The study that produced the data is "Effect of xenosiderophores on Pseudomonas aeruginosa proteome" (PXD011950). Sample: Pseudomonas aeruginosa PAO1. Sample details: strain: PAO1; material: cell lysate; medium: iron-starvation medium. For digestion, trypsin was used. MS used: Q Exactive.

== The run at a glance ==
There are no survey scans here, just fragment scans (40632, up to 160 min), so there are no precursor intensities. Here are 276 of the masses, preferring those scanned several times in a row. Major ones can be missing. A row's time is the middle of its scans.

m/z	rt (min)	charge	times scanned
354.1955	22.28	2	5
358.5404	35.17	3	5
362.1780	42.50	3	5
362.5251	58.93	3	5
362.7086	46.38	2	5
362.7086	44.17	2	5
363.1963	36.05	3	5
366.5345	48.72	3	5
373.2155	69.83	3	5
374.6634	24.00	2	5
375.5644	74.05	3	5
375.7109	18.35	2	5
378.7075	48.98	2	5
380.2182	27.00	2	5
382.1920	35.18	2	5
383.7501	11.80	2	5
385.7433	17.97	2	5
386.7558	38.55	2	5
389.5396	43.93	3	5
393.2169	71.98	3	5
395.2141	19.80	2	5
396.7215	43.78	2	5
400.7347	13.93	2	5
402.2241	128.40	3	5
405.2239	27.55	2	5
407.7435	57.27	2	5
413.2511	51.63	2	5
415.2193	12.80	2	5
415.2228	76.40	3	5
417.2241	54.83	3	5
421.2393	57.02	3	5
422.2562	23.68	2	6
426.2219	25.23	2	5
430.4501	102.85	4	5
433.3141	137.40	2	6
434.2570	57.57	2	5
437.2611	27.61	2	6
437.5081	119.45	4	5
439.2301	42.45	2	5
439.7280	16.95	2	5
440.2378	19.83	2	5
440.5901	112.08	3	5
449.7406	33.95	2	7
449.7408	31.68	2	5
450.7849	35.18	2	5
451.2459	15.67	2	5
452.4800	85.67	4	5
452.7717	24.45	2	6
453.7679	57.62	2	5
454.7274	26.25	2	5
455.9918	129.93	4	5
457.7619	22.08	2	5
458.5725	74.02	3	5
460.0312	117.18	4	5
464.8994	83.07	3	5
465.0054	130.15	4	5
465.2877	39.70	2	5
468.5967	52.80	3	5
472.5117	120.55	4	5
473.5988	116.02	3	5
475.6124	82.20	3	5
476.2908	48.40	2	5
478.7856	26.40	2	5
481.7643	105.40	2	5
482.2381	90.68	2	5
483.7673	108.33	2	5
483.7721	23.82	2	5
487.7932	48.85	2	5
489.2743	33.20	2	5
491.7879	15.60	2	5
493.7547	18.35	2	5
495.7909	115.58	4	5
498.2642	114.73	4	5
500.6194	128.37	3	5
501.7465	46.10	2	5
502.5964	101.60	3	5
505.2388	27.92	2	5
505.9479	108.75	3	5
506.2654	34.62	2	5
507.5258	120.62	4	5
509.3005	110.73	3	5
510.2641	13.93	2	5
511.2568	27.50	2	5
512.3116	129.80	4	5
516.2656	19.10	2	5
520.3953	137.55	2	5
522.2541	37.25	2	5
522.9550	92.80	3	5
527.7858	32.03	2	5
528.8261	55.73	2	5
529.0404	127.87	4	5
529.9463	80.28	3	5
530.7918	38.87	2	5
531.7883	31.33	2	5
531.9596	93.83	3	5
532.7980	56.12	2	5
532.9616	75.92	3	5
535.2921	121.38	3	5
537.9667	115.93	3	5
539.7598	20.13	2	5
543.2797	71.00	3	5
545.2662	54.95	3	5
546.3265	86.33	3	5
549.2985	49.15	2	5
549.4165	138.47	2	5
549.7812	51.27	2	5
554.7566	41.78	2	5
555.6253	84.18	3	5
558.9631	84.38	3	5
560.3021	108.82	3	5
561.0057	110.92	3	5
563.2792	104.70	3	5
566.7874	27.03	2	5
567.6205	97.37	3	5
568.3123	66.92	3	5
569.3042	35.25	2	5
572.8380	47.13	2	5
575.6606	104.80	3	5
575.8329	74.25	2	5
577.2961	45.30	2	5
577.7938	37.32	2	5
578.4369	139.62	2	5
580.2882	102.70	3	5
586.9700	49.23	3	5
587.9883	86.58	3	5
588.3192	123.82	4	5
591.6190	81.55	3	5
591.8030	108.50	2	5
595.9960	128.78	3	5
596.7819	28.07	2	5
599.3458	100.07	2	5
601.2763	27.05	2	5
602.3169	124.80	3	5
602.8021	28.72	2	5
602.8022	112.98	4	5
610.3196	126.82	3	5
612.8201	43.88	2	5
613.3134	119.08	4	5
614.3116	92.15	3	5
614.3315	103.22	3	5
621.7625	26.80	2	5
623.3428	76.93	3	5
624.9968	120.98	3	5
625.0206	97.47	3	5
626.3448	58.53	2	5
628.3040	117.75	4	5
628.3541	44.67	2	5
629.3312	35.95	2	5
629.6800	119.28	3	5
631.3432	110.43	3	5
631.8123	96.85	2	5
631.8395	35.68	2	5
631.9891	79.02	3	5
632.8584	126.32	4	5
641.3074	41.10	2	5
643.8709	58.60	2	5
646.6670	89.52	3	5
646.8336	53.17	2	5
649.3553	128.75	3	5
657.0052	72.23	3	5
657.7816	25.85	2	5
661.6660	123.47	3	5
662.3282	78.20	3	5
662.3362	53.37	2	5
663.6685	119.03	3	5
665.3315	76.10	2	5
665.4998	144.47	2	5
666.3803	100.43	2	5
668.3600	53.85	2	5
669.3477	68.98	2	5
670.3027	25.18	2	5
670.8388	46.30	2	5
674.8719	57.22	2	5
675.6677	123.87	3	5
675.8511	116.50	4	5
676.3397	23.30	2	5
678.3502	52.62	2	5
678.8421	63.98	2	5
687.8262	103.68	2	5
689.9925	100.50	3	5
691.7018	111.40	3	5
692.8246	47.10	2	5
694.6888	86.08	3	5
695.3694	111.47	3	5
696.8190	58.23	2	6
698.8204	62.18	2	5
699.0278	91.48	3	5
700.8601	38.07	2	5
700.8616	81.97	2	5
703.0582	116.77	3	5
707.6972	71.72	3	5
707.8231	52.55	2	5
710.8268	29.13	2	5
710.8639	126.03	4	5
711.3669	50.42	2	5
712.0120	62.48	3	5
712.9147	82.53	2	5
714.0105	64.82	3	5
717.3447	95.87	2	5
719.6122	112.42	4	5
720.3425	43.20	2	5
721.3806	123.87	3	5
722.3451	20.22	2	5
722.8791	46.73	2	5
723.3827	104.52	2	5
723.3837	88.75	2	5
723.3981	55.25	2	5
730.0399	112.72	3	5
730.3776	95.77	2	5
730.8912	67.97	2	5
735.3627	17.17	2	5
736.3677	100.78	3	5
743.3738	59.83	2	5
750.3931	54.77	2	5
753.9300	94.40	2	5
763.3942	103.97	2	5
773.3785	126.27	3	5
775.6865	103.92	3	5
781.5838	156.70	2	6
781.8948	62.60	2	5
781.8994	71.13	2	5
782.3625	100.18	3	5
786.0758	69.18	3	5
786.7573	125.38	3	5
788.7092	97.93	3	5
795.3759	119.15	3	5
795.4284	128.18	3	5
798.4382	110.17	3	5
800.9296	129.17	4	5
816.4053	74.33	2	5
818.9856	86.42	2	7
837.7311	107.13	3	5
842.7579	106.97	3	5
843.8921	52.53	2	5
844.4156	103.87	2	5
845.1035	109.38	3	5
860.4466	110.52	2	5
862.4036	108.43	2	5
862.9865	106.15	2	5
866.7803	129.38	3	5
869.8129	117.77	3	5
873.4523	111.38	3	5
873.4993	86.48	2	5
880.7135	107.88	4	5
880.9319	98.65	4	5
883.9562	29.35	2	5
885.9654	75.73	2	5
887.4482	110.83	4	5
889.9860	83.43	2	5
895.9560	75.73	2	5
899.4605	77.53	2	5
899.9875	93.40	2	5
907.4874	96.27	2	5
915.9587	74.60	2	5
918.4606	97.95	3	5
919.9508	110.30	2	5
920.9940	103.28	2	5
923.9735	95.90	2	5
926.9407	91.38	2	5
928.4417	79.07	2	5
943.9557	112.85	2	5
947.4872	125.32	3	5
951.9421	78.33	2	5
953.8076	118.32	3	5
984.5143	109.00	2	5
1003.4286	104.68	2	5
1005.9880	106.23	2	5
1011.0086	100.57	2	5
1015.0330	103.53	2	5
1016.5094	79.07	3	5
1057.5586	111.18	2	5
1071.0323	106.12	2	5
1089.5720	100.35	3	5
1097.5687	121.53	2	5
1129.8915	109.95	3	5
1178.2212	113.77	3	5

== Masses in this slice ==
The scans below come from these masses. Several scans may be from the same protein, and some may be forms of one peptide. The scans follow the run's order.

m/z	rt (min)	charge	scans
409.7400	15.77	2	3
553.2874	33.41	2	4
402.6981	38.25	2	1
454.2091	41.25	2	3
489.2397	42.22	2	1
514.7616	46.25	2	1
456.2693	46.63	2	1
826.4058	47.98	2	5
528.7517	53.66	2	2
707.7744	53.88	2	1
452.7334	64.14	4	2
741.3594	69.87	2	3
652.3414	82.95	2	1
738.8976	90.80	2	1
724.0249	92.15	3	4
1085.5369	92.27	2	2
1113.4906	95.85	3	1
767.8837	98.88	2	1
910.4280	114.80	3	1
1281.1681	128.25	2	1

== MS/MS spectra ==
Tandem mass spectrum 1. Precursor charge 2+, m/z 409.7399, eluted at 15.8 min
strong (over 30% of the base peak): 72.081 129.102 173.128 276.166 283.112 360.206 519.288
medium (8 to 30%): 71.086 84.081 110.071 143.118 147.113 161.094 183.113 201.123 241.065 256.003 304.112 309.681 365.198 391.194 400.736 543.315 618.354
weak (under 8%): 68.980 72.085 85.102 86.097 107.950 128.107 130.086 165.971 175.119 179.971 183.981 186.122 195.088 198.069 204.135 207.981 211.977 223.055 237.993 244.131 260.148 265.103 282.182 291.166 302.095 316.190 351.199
Labelled peaks: 175.12 is y1 +R, 276.17 is y2 +T, 391.19 is y3 +D, 519.29 is y4 +K, 260.15 is y4²⁺, 618.35 is y5 +V, 309.68 is y5²⁺, 360.21 is y6²⁺ +T, 201.12 is b2 +VT, 543.32 is b5 +VKD, 351.20 is y6-H2O²⁺, 183.11 is b2-H2O, 282.18 is b3-H2O, 173.13 is a2, 400.74 is p-H2O²⁺, 244.13 is internal KD, 72.08 is imm(V), 84.08 is imm(K-NH3)
Matches:
  VTVKDTR (firm, 99%)
From: Probable malate:quinone oxidoreductase 2 (mqo2, Q9HVF1)

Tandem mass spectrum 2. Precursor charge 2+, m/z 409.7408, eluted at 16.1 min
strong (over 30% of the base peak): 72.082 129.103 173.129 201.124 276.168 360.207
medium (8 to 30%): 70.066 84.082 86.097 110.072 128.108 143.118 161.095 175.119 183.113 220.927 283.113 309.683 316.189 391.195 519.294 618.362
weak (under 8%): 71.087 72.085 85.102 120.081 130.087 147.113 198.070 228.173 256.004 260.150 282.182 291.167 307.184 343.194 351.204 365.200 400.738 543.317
The same precursor as scan 1 and at about the same time. Shared peaks include that scan's y1, y2, y3, y4, y4²⁺, y5, y5²⁺ and y6²⁺.
Labelled peaks: 175.12 is y1 +R, 276.17 is y2 +T, 391.20 is y3 +D, 519.29 is y4 +K, 260.15 is y4²⁺, 618.36 is y5 +V, 309.68 is y5²⁺, 360.21 is y6²⁺ +T, 201.12 is b2 +VT, 543.32 is b5 +VKD, 351.20 is y6-H2O²⁺, 183.11 is b2-H2O, 282.18 is b3-H2O, 173.13 is a2, 400.74 is p-H2O²⁺, 228.17 is internal VK, 72.08 is imm(V), 84.08 is imm(K-NH3)
Matches:
  VTVKDTR (firm, 99%)
From: Probable malate:quinone oxidoreductase 2 (mqo2, Q9HVF1)

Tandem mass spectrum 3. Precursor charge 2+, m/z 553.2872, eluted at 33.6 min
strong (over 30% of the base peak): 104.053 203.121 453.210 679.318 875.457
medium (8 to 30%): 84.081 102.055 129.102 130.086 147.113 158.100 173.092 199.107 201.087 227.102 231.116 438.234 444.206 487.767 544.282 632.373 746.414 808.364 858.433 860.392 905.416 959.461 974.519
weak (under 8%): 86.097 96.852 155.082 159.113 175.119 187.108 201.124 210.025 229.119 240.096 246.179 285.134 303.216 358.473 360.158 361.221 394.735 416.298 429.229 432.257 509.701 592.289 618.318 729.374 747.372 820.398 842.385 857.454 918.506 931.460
Labelled peaks: 147.11 is y1 +K, 303.22 is y2 +R, 416.30 is y3 +L, 632.37 is y5 +SE, 746.41 is y6 +N, 875.46 is y7 +E, 438.23 is y7²⁺, 974.52 is y8 +V, 487.77 is y8²⁺, 231.12 is b2 +MV, 360.16 is b3 +E, 959.46 is b8, 129.10 is y1-H2O, 130.09 is y1-NH3, 857.45 is y7-H2O, 858.43 is y7-NH3, 429.23 is y7-H2O²⁺, 203.12 is a2, 931.46 is a8, 544.28 is p-H2O²⁺, 201.12 is internal VE-CO, 229.12 is internal VE, 444.21 is internal NSEL, 84.08 is imm(K-NH3), 86.10 is imm(L/I), 102.06 is imm(E), 104.05 is imm(M)
Matches:
  MVENSELRK (firm, 99%)
From: Ferric uptake regulation protein (fur, Q03456)

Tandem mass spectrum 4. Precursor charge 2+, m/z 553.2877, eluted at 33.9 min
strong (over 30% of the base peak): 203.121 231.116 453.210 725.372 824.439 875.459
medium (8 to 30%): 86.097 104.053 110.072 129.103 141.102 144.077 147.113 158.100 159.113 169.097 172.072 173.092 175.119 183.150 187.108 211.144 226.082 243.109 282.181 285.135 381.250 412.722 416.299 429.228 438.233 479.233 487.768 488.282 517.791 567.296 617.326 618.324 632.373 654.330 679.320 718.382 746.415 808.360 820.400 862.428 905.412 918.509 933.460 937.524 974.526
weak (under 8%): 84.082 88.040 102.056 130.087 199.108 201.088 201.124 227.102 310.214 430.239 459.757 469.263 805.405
Same precursor as scan 3 and at about the same time. Recurring here: scan 3's y1, y3, y5, y6, y7, y7²⁺, y8 and y8²⁺.
Labelled peaks: 147.11 is y1 +K, 416.30 is y3 +LR, 632.37 is y5 +SE, 746.42 is y6 +N, 875.46 is y7 +E, 438.23 is y7²⁺, 974.53 is y8 +V, 487.77 is y8²⁺, 231.12 is b2 +MV, 129.10 is y1-H2O, 130.09 is y1-NH3, 429.23 is y7-H2O²⁺, 203.12 is a2, 84.08 is imm(K-NH3), 86.10 is imm(L/I), 102.06 is imm(E), 104.05 is imm(M)
Matches:
  MVENSELRK (firm, 99%)
From: Ferric uptake regulation protein (fur, Q03456)
Probable co-eluting peptide: APIVASHSAPR [z=2] - 169.10 is b2, 175.12 is y1, 282.18 is b3, 381.25 is b4, 430.24 is y4, 567.30 is y5, 654.33 is y6, 725.37 is y7, 824.44 is y8, 937.52 is y9

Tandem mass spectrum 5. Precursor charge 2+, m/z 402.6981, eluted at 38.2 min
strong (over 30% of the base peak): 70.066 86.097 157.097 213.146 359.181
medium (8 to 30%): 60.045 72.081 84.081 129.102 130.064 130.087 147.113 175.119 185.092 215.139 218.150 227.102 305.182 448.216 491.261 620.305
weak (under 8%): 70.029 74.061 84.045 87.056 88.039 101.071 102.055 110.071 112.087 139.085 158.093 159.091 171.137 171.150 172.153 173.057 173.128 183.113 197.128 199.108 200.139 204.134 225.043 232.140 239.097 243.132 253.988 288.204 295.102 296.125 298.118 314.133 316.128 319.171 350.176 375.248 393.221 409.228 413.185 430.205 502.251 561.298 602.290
Labelled peaks: 147.11 is y1 +K, 218.15 is y2 +A, 305.18 is y3 +S, 491.26 is y4 +W, 620.31 is y5 +E, 359.18 is y6²⁺ +P, 185.09 is b2 +SP, 314.13 is b3 +E, 129.10 is y1-H2O, 130.09 is y1-NH3, 200.14 is y2-H2O, 602.29 is y5-H2O, 350.18 is y6-H2O²⁺, 296.13 is b3-H2O, 60.05 is a1, 157.10 is a2, 199.11 is internal PE-CO, 227.10 is internal PE, 298.12 is internal EW-H2O, 316.13 is internal EW, 413.19 is internal PEW, 70.07 is imm(P), 84.05 is imm(E-H2O), 84.08 is imm(K-NH3), 102.06 is imm(E), 159.09 is imm(W)
Matches:
  SPEWSAK (firm, 99%)
From: Probable malate:quinone oxidoreductase 2 (mqo2, Q9HVF1)

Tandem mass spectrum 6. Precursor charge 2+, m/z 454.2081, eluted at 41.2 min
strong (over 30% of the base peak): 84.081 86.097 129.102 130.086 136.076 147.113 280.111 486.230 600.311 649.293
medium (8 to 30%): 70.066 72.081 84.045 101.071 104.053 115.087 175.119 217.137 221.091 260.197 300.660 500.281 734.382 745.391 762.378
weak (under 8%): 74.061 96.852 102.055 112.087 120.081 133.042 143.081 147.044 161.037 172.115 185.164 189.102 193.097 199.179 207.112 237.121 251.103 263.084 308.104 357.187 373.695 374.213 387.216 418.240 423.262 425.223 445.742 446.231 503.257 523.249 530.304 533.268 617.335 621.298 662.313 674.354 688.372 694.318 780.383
Labelled peaks: 175.12 is y1 +R, 374.21 is y3 +QA, 503.26 is y4 +E, 600.31 is y5 +P, 300.66 is y5²⁺, 308.10 is b2 +C[Carbamidomethyl]F, 357.19 is y3-NH3, 486.23 is y4-NH3, 133.04 is a1, 280.11 is a2, 70.07 is imm(P), 84.05 is imm(E-H2O), 101.07 is imm(Q), 102.06 is imm(E), 112.09 is imm(R-NH3), 120.08 is imm(F)
Matches:
  C[Carbamidomethyl]FPEQAR (good, 90%)
From: Probable malate:quinone oxidoreductase 2 (mqo2, Q9HVF1)
Probable co-eluting peptide: YGASLNQR [z=2] - 221.09 is b2, 530.30 is y4, 617.34 is y5, 688.37 is y6, 745.39 is y7

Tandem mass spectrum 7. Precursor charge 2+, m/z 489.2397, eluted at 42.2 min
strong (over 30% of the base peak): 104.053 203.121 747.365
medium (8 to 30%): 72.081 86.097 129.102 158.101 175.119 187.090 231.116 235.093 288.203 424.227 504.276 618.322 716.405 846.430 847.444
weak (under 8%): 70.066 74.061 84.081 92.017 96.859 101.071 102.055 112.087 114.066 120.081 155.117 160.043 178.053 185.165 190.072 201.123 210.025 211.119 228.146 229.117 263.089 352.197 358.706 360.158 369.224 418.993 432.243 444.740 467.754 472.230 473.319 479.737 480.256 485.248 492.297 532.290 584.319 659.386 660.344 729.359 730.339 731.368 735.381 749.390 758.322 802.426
Compared with scan 3, the neutral mass is about 128.09 Da lighter. The peaks in common include scan 3's b2 and b3. Shifted by that mass: scan 3's y2 to 175.12 (y1 here), y3 to 288.20 (y2 here), y5 to 504.28 (y4 here), y6 to 618.32 (y5 here), y7 to 747.37 (y6 here).
Labelled peaks: 175.12 is y1 +R, 288.20 is y2 +L, 504.28 is y4 +SE, 618.32 is y5 +N, 747.37 is y6 +E, 846.43 is y7 +V, 231.12 is b2 +MV, 360.16 is b3 +E, 730.34 is y6-NH3, 203.12 is a2, 201.12 is internal VE-CO, 229.12 is internal VE, 72.08 is imm(V), 86.10 is imm(L/I), 102.06 is imm(E), 104.05 is imm(M), 112.09 is imm(R-NH3)
Matches:
  MVENSELR (firm, 99%)
From: Ferric uptake regulation protein (fur, Q03456)
Probable co-eluting peptide: MMGGEGLKR [z=2] - 263.09 is b2, 473.32 is y4, 659.39 is y6, 716.41 is y7, 847.44 is y8

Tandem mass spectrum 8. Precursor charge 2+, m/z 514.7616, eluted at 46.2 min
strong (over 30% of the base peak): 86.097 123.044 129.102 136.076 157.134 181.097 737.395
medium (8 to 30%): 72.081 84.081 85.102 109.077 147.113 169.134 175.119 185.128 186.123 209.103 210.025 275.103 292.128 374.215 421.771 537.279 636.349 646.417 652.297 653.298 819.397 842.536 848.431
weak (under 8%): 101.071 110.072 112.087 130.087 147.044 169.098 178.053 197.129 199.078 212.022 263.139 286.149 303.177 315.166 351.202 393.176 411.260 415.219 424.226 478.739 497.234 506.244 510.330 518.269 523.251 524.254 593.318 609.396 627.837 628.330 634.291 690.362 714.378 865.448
Labelled peaks: 175.12 is y1 +R, 303.18 is y2 +Q, 374.22 is y3 +A, 537.28 is y4 +Y, 636.35 is y5 +V, 737.40 is y6 +T, 865.45 is y7 +Q, 292.13 is b2 +YQ, 393.18 is b3 +T, 286.15 is y2-NH3, 848.43 is y7-NH3, 424.23 is y7-H2O²⁺, 275.10 is b2-NH3, 506.24 is p-NH3²⁺, 72.08 is imm(V), 101.07 is imm(Q), 112.09 is imm(R-NH3), 136.08 is imm(Y)
Matches:
  YQTVYAQR (firm, 99%)
From: S-adenosylmethionine:tRNA ribosyltransferase-isomerase (queA, Q9HXH8)

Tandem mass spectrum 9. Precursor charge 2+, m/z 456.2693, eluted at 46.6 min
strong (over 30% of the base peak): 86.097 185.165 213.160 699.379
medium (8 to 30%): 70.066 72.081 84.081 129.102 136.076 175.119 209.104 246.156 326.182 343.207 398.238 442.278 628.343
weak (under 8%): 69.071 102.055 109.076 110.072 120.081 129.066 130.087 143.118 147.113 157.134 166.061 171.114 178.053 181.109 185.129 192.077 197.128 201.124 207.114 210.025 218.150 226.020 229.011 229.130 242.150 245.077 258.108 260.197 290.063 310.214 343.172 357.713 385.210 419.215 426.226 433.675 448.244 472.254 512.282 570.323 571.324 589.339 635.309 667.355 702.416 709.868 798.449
Labelled peaks: 175.12 is y1 +R, 246.16 is y2 +A, 343.21 is y3 +P, 442.28 is y4 +V, 571.32 is y5 +E, 628.34 is y6 +G, 699.38 is y7 +A, 798.45 is y8 +V, 213.16 is b2 +IV, 229.13 is y2-NH3, 326.18 is y3-NH3, 185.17 is a2, 129.07 is internal AG, 143.12 is internal VA-CO, 171.11 is internal VA, 197.13 is internal VP, 258.11 is internal AGE, 70.07 is imm(P), 72.08 is imm(V), 86.10 is imm(L/I), 102.06 is imm(E)
Matches:
  IVAGEVPAR (firm, 99%)
From: Probable HIT family protein (PA0656, Q9I5R5)

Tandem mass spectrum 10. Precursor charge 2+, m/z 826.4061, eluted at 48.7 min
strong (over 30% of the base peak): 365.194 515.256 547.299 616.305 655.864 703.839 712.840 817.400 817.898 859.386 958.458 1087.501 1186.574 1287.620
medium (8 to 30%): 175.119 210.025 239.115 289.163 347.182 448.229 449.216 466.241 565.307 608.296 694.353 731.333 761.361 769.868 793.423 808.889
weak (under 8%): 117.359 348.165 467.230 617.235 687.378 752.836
Labelled peaks: 175.12 is y1 +R, 289.16 is y2 +N, 515.26 is y4 +PE, 616.31 is y5 +T, 731.33 is y6 +D, 859.39 is y7 +Q, 958.46 is y8 +V, 1087.50 is y9 +E, 1186.57 is y10 +V, 1287.62 is y11 +T, 712.84 is y12²⁺ +H, 769.87 is y13²⁺ +N, 365.19 is b3 +INH, 466.24 is b4 +T, 565.31 is b5 +V, 694.35 is b6 +E, 793.42 is b7 +V, 703.84 is y12-H2O²⁺, 761.36 is y13-NH3²⁺, 347.18 is b3-H2O, 348.17 is b3-NH3, 448.23 is b4-H2O, 449.22 is b4-NH3, 547.30 is b5-H2O, 817.40 is p-H2O²⁺, 817.90 is p-NH3²⁺, 239.12 is internal HT
Matches:
  INHTVEVQDTPENR (firm, 99%)
From: Large ribosomal subunit protein uL30 (rpmD, Q9HWF3)

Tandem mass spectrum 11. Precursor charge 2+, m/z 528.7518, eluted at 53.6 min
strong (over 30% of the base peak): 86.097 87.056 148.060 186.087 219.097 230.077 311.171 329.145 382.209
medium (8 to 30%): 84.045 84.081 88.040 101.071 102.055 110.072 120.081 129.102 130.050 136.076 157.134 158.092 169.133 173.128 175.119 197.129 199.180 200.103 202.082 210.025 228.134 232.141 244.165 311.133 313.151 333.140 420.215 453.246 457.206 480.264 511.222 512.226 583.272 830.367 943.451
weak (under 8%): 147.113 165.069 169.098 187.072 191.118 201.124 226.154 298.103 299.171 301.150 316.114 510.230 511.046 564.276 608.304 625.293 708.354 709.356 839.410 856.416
Labelled peaks: 148.06 is y1 +E, 219.10 is y2 +A, 333.14 is y3 +N, 230.08 is b2 +ND, 329.15 is b3 +V, 457.21 is b4 +Q, 625.29 is b6 +AP, 130.05 is y1-H2O, 316.11 is y3-NH3, 583.27 is y6-NH3, 311.13 is b3-H2O, 510.23 is b5-H2O, 87.06 is a1, 202.08 is a2, 301.15 is a3, 299.17 is internal VQA, 311.17 is internal PVN, 382.21 is internal APVN, 84.05 is imm(E-H2O), 88.04 is imm(D), 101.07 is imm(Q), 102.06 is imm(E)
Matches:
  NDVQAPVNAE (firm, 99%)
From: Probable malate:quinone oxidoreductase 2 (mqo2, Q9HVF1)

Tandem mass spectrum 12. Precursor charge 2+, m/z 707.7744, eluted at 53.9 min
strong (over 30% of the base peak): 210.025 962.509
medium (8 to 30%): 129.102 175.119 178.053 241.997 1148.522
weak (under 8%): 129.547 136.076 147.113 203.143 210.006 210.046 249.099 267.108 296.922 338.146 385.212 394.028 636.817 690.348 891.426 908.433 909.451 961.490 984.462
Labelled peaks: no assignments
Matches: no peptide assigned

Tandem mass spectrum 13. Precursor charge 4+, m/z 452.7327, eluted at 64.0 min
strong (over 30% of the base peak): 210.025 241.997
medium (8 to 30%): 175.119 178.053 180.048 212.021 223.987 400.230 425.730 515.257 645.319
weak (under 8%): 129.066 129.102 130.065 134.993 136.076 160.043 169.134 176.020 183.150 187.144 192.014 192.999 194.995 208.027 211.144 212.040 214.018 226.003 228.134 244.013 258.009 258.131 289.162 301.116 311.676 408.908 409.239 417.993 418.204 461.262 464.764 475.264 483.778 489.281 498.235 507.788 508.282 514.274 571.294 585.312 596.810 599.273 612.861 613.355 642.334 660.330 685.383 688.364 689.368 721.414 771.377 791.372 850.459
Compared with scan 10, the neutral mass is about 156.10 Da heavier. Shared peaks include scan 10's y1, y2 and y4. Shifted by that mass: that scan's b5 to 721.41 (b6 here), b6 to 850.46 (b7 here).
Labelled peaks: 175.12 is y1 +R, 289.16 is y2 +N, 418.20 is y3 +E, 515.26 is y4 +P, 258.13 is y4²⁺, 311.68 is b5²⁺, 721.41 is b6 +V, 850.46 is b7 +E, 425.73 is b7²⁺, 475.26 is b8²⁺ +V, 596.81 is b10²⁺ +QD, 498.24 is y4-NH3, 599.27 is y5-NH3
Matches:
  RINHTVEVQDTPENR (firm, 99%)
From: Large ribosomal subunit protein uL30 (rpmD, Q9HWF3)

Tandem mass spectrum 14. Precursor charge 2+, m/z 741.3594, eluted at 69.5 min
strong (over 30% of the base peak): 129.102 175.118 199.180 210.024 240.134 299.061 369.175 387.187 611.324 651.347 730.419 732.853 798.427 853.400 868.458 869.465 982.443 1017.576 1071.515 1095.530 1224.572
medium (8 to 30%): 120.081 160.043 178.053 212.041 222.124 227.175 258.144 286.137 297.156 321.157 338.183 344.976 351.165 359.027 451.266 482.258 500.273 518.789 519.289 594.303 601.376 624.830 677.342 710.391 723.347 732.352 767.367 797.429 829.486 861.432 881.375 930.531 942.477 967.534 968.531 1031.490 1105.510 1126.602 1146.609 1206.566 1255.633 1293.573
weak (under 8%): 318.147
Labelled peaks: 175.12 is y1 +R, 338.18 is y2 +Y, 451.27 is y3 +L, 651.35 is y5 +AE, 853.40 is y7 +SD, 982.44 is y8 +E, 1095.53 is y9 +L, 1224.57 is y10 +E, 258.14 is b2 +EK, 387.19 is b3 +E, 500.27 is b4 +L, 321.16 is y2-NH3, 1206.57 is y10-H2O, 240.13 is b2-H2O, 369.18 is b3-H2O, 482.26 is b4-H2O, 732.35 is p-H2O²⁺, 732.85 is p-NH3²⁺
Matches:
  EKELESDAELYR (firm, 99%)
From: Probable malate:quinone oxidoreductase 2 (mqo2, Q9HVF1)
Probable co-eluting peptide: LIEGTVASVPPQGGR [z=2] - 227.18 is b2, 611.32 is y6, 710.39 is y7, 797.43 is y8, 868.46 is y9, 967.53 is y10

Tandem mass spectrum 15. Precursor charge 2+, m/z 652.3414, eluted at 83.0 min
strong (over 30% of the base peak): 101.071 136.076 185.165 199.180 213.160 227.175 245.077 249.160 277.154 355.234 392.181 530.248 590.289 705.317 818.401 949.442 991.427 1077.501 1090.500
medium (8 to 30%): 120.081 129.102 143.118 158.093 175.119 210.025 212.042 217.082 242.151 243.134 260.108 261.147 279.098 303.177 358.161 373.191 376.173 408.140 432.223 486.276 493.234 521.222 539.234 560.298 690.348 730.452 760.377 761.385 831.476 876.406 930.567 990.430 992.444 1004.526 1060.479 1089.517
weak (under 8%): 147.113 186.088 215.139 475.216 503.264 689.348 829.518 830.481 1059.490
Labelled peaks: 175.12 is y1 +R, 303.18 is y2 +Q, 432.22 is y3 +E, 590.29 is y5 +SA, 705.32 is y6 +D, 818.40 is y7 +L, 949.44 is y8 +M, 1077.50 is y9 +Q, 227.18 is b2 +IL, 355.23 is b3 +Q, 486.28 is b4 +M, 158.09 is y1-NH3, 1059.49 is y9-H2O, 1060.48 is y9-NH3, 530.25 is y9-H2O²⁺, 199.18 is a2, 373.19 is internal LQM, 101.07 is imm(Q)
Matches:
  ILQMLDSAEQR (good, 90%)
From: Ferric uptake regulation protein (fur, Q03456)

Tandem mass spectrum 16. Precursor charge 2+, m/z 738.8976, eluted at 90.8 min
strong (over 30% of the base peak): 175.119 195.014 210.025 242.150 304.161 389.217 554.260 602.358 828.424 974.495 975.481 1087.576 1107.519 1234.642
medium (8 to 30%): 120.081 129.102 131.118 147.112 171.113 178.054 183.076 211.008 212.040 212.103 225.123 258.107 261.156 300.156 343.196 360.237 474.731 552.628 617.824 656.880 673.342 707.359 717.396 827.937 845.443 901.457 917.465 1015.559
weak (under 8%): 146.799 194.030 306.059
Labelled peaks: no assignments
Matches: unassigned

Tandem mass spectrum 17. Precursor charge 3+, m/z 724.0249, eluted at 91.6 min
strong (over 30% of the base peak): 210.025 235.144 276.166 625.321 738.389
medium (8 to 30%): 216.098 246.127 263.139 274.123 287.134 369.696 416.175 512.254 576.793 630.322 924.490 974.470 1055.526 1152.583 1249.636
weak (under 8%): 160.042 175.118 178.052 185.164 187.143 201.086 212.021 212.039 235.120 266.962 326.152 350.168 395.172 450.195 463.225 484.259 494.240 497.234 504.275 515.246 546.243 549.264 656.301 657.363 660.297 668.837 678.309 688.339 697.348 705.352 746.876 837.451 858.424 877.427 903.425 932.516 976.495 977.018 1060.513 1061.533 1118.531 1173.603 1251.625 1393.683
Labelled peaks: 175.12 is y1 +R, 276.17 is y2 +T, 504.28 is y4 +LD, 738.39 is y6 +PH, 369.70 is y6²⁺, 837.45 is y7 +V, 924.49 is y8 +S, 1055.53 is y9 +M, 1152.58 is y10 +P, 576.79 is y10²⁺, 1249.64 is y11 +P, 625.32 is y11²⁺, 668.84 is y12²⁺ +S, 1393.68 is y13 +G, 697.35 is y13²⁺, 746.88 is y14²⁺ +V, 263.14 is b2 +VY, 350.17 is b3 +S, 549.26 is b5 +QA, 678.31 is b6 +E, 688.34 is y13-H2O²⁺, 660.30 is b6-H2O, 903.43 is b9-H2O, 235.14 is a2, 201.09 is internal AE, 216.10 is internal SQ, 235.12 is internal PH, 287.13 is internal SQA, 326.15 is internal PPM, 416.18 is internal SQAE, 450.20 is internal YSQA, 463.23 is internal PHLD, 512.25 is internal PPMSV
Matches:
  VYSQAEVGSPPMSVPHLDTR (firm, 99%)
From: Probable malate:quinone oxidoreductase 2 (mqo2, Q9HVF1)

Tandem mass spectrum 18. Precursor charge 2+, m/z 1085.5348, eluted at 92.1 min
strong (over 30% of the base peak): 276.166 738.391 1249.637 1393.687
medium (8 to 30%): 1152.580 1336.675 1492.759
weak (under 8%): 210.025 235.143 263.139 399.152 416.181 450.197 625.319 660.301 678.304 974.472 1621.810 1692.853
The same neutral mass as scan 17, at another charge and at about the same time. Shared peaks include scan 17's b2, b6, y2, y6, y10, y11, y11²⁺ and y13.
Labelled peaks: 276.17 is y2 +TR, 738.39 is y6, 1152.58 is y10, 1249.64 is y11 +P, 625.32 is y11²⁺, 1336.68 is y12 +S, 1393.69 is y13 +G, 1492.76 is y14 +V, 1621.81 is y15 +E, 1692.85 is y16 +A, 263.14 is b2 +VY, 678.30 is b6, 660.30 is b6-H2O, 235.14 is a2, 416.18 is internal SQAE, 450.20 is internal YSQA
Matches:
  VYSQAEVGSPPMSVPHLDTR (firm, 99%)
From: Probable malate:quinone oxidoreductase 2 (mqo2, Q9HVF1)

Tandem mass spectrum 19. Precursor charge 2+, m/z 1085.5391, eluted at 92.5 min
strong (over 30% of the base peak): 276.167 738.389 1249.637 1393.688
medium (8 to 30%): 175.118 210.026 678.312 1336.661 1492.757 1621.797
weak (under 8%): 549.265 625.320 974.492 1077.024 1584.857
The same precursor as scan 18 and at about the same time. The peaks in common include scan 18's y2, y6, y11, y11²⁺, y12, y13, y14 and y15.
Labelled peaks: 175.12 is y1 +R, 276.17 is y2 +T, 738.39 is y6, 1249.64 is y11, 625.32 is y11²⁺, 1336.66 is y12 +S, 1393.69 is y13 +G, 1492.76 is y14 +V, 1621.80 is y15 +E, 549.27 is b5, 678.31 is b6 +E, 1077.02 is p-NH3²⁺
Matches:
  VYSQAEVGSPPMSVPHLDTR (good, 90%)
From: Probable malate:quinone oxidoreductase 2 (mqo2, Q9HVF1)

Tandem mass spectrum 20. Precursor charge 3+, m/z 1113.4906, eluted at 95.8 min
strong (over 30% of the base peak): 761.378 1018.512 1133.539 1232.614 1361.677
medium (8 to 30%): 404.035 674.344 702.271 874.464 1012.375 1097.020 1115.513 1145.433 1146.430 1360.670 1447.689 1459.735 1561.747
Labelled peaks: no assignments
Matches: unknown

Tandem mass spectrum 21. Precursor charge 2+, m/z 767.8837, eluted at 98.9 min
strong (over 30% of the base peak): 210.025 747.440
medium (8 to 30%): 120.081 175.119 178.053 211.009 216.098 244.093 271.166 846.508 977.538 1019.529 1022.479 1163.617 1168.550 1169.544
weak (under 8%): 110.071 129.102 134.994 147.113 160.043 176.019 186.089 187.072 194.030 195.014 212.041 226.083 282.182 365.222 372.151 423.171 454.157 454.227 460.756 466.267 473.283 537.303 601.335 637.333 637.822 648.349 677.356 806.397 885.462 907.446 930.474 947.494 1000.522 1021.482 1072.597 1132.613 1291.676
Labelled peaks: 147.11 is y1 +K, 365.22 is y3 +FA, 466.27 is y4 +T, 537.30 is y5 +A, 747.44 is y7 +PL, 846.51 is y8 +V, 977.54 is y9 +M, 1163.62 is y11 +GE, 1291.68 is y12 +Q, 244.09 is b2 +NE, 372.15 is b3 +Q, 129.10 is y1-H2O, 637.33 is y12-H2O²⁺, 637.82 is y12-NH3²⁺, 226.08 is b2-H2O, 216.10 is a2, 282.18 is internal PLA, 601.34 is internal PLATFA, 120.08 is imm(F)
Matches:
  NEQGEMVPLATFAK (firm, 99%)
From: Efflux pump membrane transporter (PA2018, G3XCW2)
Probable co-eluting peptide: EAPLHVSNVAIFNTETSKADR [z=3] - 175.12 is y1, 677.36 is y6, 806.40 is y7, 907.45 is y8, 947.49 is b9

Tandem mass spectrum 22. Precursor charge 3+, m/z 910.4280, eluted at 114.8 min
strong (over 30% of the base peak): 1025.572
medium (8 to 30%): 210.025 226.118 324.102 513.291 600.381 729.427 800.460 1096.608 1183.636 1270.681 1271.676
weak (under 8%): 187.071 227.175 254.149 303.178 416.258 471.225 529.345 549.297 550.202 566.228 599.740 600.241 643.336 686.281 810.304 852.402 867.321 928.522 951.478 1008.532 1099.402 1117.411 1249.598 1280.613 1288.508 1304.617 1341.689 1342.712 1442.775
Labelled peaks: 303.18 is y2 +QR, 416.26 is y3 +L, 529.35 is y4 +L, 600.38 is y5 +A, 729.43 is y6 +E, 800.46 is y7 +A, 928.52 is y8 +Q, 1025.57 is y9 +P, 513.29 is y9²⁺, 1096.61 is y10 +A, 1183.64 is y11 +S, 1270.68 is y12 +S, 1341.69 is y13 +A, 1442.78 is y14 +T, 324.10 is b2 +YC[Carbamidomethyl], 566.23 is b4 +LE, 810.30 is b6 +DE, 867.32 is b7 +G, 1117.41 is b9 +YS, 1008.53 is y9-NH3, 951.48 is y19-H2O²⁺, 1099.40 is b9-H2O, 187.07 is internal EG, 226.12 is internal PQ, 227.18 is internal LL, 1271.68 is y12 isotope
Matches:
  YC[Carbamidomethyl]LEDEGYSVATASSAPQAEALLQR (firm, 99%)
From: Alginate biosynthesis transcriptional regulatory protein AlgB (algB, P23747)

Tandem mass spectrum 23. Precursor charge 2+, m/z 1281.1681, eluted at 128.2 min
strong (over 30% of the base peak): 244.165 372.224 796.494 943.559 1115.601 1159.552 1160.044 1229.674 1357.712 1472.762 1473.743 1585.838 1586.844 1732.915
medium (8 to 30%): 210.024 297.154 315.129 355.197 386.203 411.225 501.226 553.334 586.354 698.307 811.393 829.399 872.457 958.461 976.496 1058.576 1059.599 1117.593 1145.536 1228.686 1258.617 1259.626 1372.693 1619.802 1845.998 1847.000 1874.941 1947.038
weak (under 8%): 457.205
Labelled peaks: 244.17 is y2 +PK, 372.22 is y3 +Q, 586.35 is y5 +TL, 796.49 is y7 +PL, 943.56 is y8 +F, 1058.58 is y9 +D, 1115.60 is y10 +G, 1228.69 is y11 +I, 1357.71 is y12 +E, 1472.76 is y13 +D, 1585.84 is y14 +L, 1732.92 is y15 +F, 1846.00 is y16 +L, 1947.04 is y17 +T, 386.20 is b4, 501.23 is b5 +D, 829.40 is b9, 355.20 is y3-NH3, 297.15 is b3-H2O, 698.31 is b8-H2O, 811.39 is b9-H2O, 958.46 is b10-H2O, 315.13 is internal QAD, 553.33 is internal PLTLQ, 1586.84 is y14 isotope
Matches:
  VSQADGGTLFLDEIGDFPLTLQPK (good, 90%)
From: Alginate biosynthesis transcriptional regulatory protein AlgB (algB, P23747)

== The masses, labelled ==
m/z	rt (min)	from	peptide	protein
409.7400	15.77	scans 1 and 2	VTVKDTR	mqo2
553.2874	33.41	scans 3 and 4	MVENSELRK	fur
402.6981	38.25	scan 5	SPEWSAK	mqo2
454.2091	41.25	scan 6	C[Carbamidomethyl]FPEQAR	mqo2
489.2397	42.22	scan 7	MVENSELR	fur
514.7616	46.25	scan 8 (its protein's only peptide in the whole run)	YQTVYAQR	queA (rests on one peptide)
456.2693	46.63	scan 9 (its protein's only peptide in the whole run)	IVAGEVPAR	Probable HIT family protein (Q9I5R5) (rests on one peptide)
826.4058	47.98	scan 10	INHTVEVQDTPENR	rpmD
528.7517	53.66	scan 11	NDVQAPVNAE	mqo2
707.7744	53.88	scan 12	unknown	-
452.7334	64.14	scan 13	RINHTVEVQDTPENR	rpmD
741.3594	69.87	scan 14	EKELESDAELYR	mqo2
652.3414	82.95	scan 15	ILQMLDSAEQR	fur
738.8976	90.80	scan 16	unknown	-
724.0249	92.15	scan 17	VYSQAEVGSPPMSVPHLDTR	mqo2
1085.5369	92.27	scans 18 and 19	VYSQAEVGSPPMSVPHLDTR	mqo2
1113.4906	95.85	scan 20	unknown	-
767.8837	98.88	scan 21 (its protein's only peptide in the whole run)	NEQGEMVPLATFAK	Efflux pump membrane transporter (G3XCW2) (rests on one peptide)
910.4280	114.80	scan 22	YC[Carbamidomethyl]LEDEGYSVATASSAPQAEALLQR	algB
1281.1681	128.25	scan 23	VSQADGGTLFLDEIGDFPLTLQPK	algB

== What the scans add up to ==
- Scans 1, 2, 5, 6, 11, 14, 17, 18 and 19: 6 peptides of Probable malate:quinone oxidoreductase 2 (mqo2, Q9HVF1). These scans cover residues 222-228, 288-307, 449-462, 471-482 and 498-507 of its 507 residues.
- Scans 3, 4, 7 and 15: 3 peptides of Ferric uptake regulation protein (fur, Q03456). These scans cover residues 1-9 and 21-31 of its 134 residues.
- Scans 10 and 13: 2 peptides of Large ribosomal subunit protein uL30 (rpmD, Q9HWF3). These scans cover residues 30-44 of its 58 residues.
- Scans 22 and 23: 2 peptides of Alginate biosynthesis transcriptional regulatory protein AlgB (algB, P23747). These scans cover residues 26-50 and 235-258 of its 449 residues.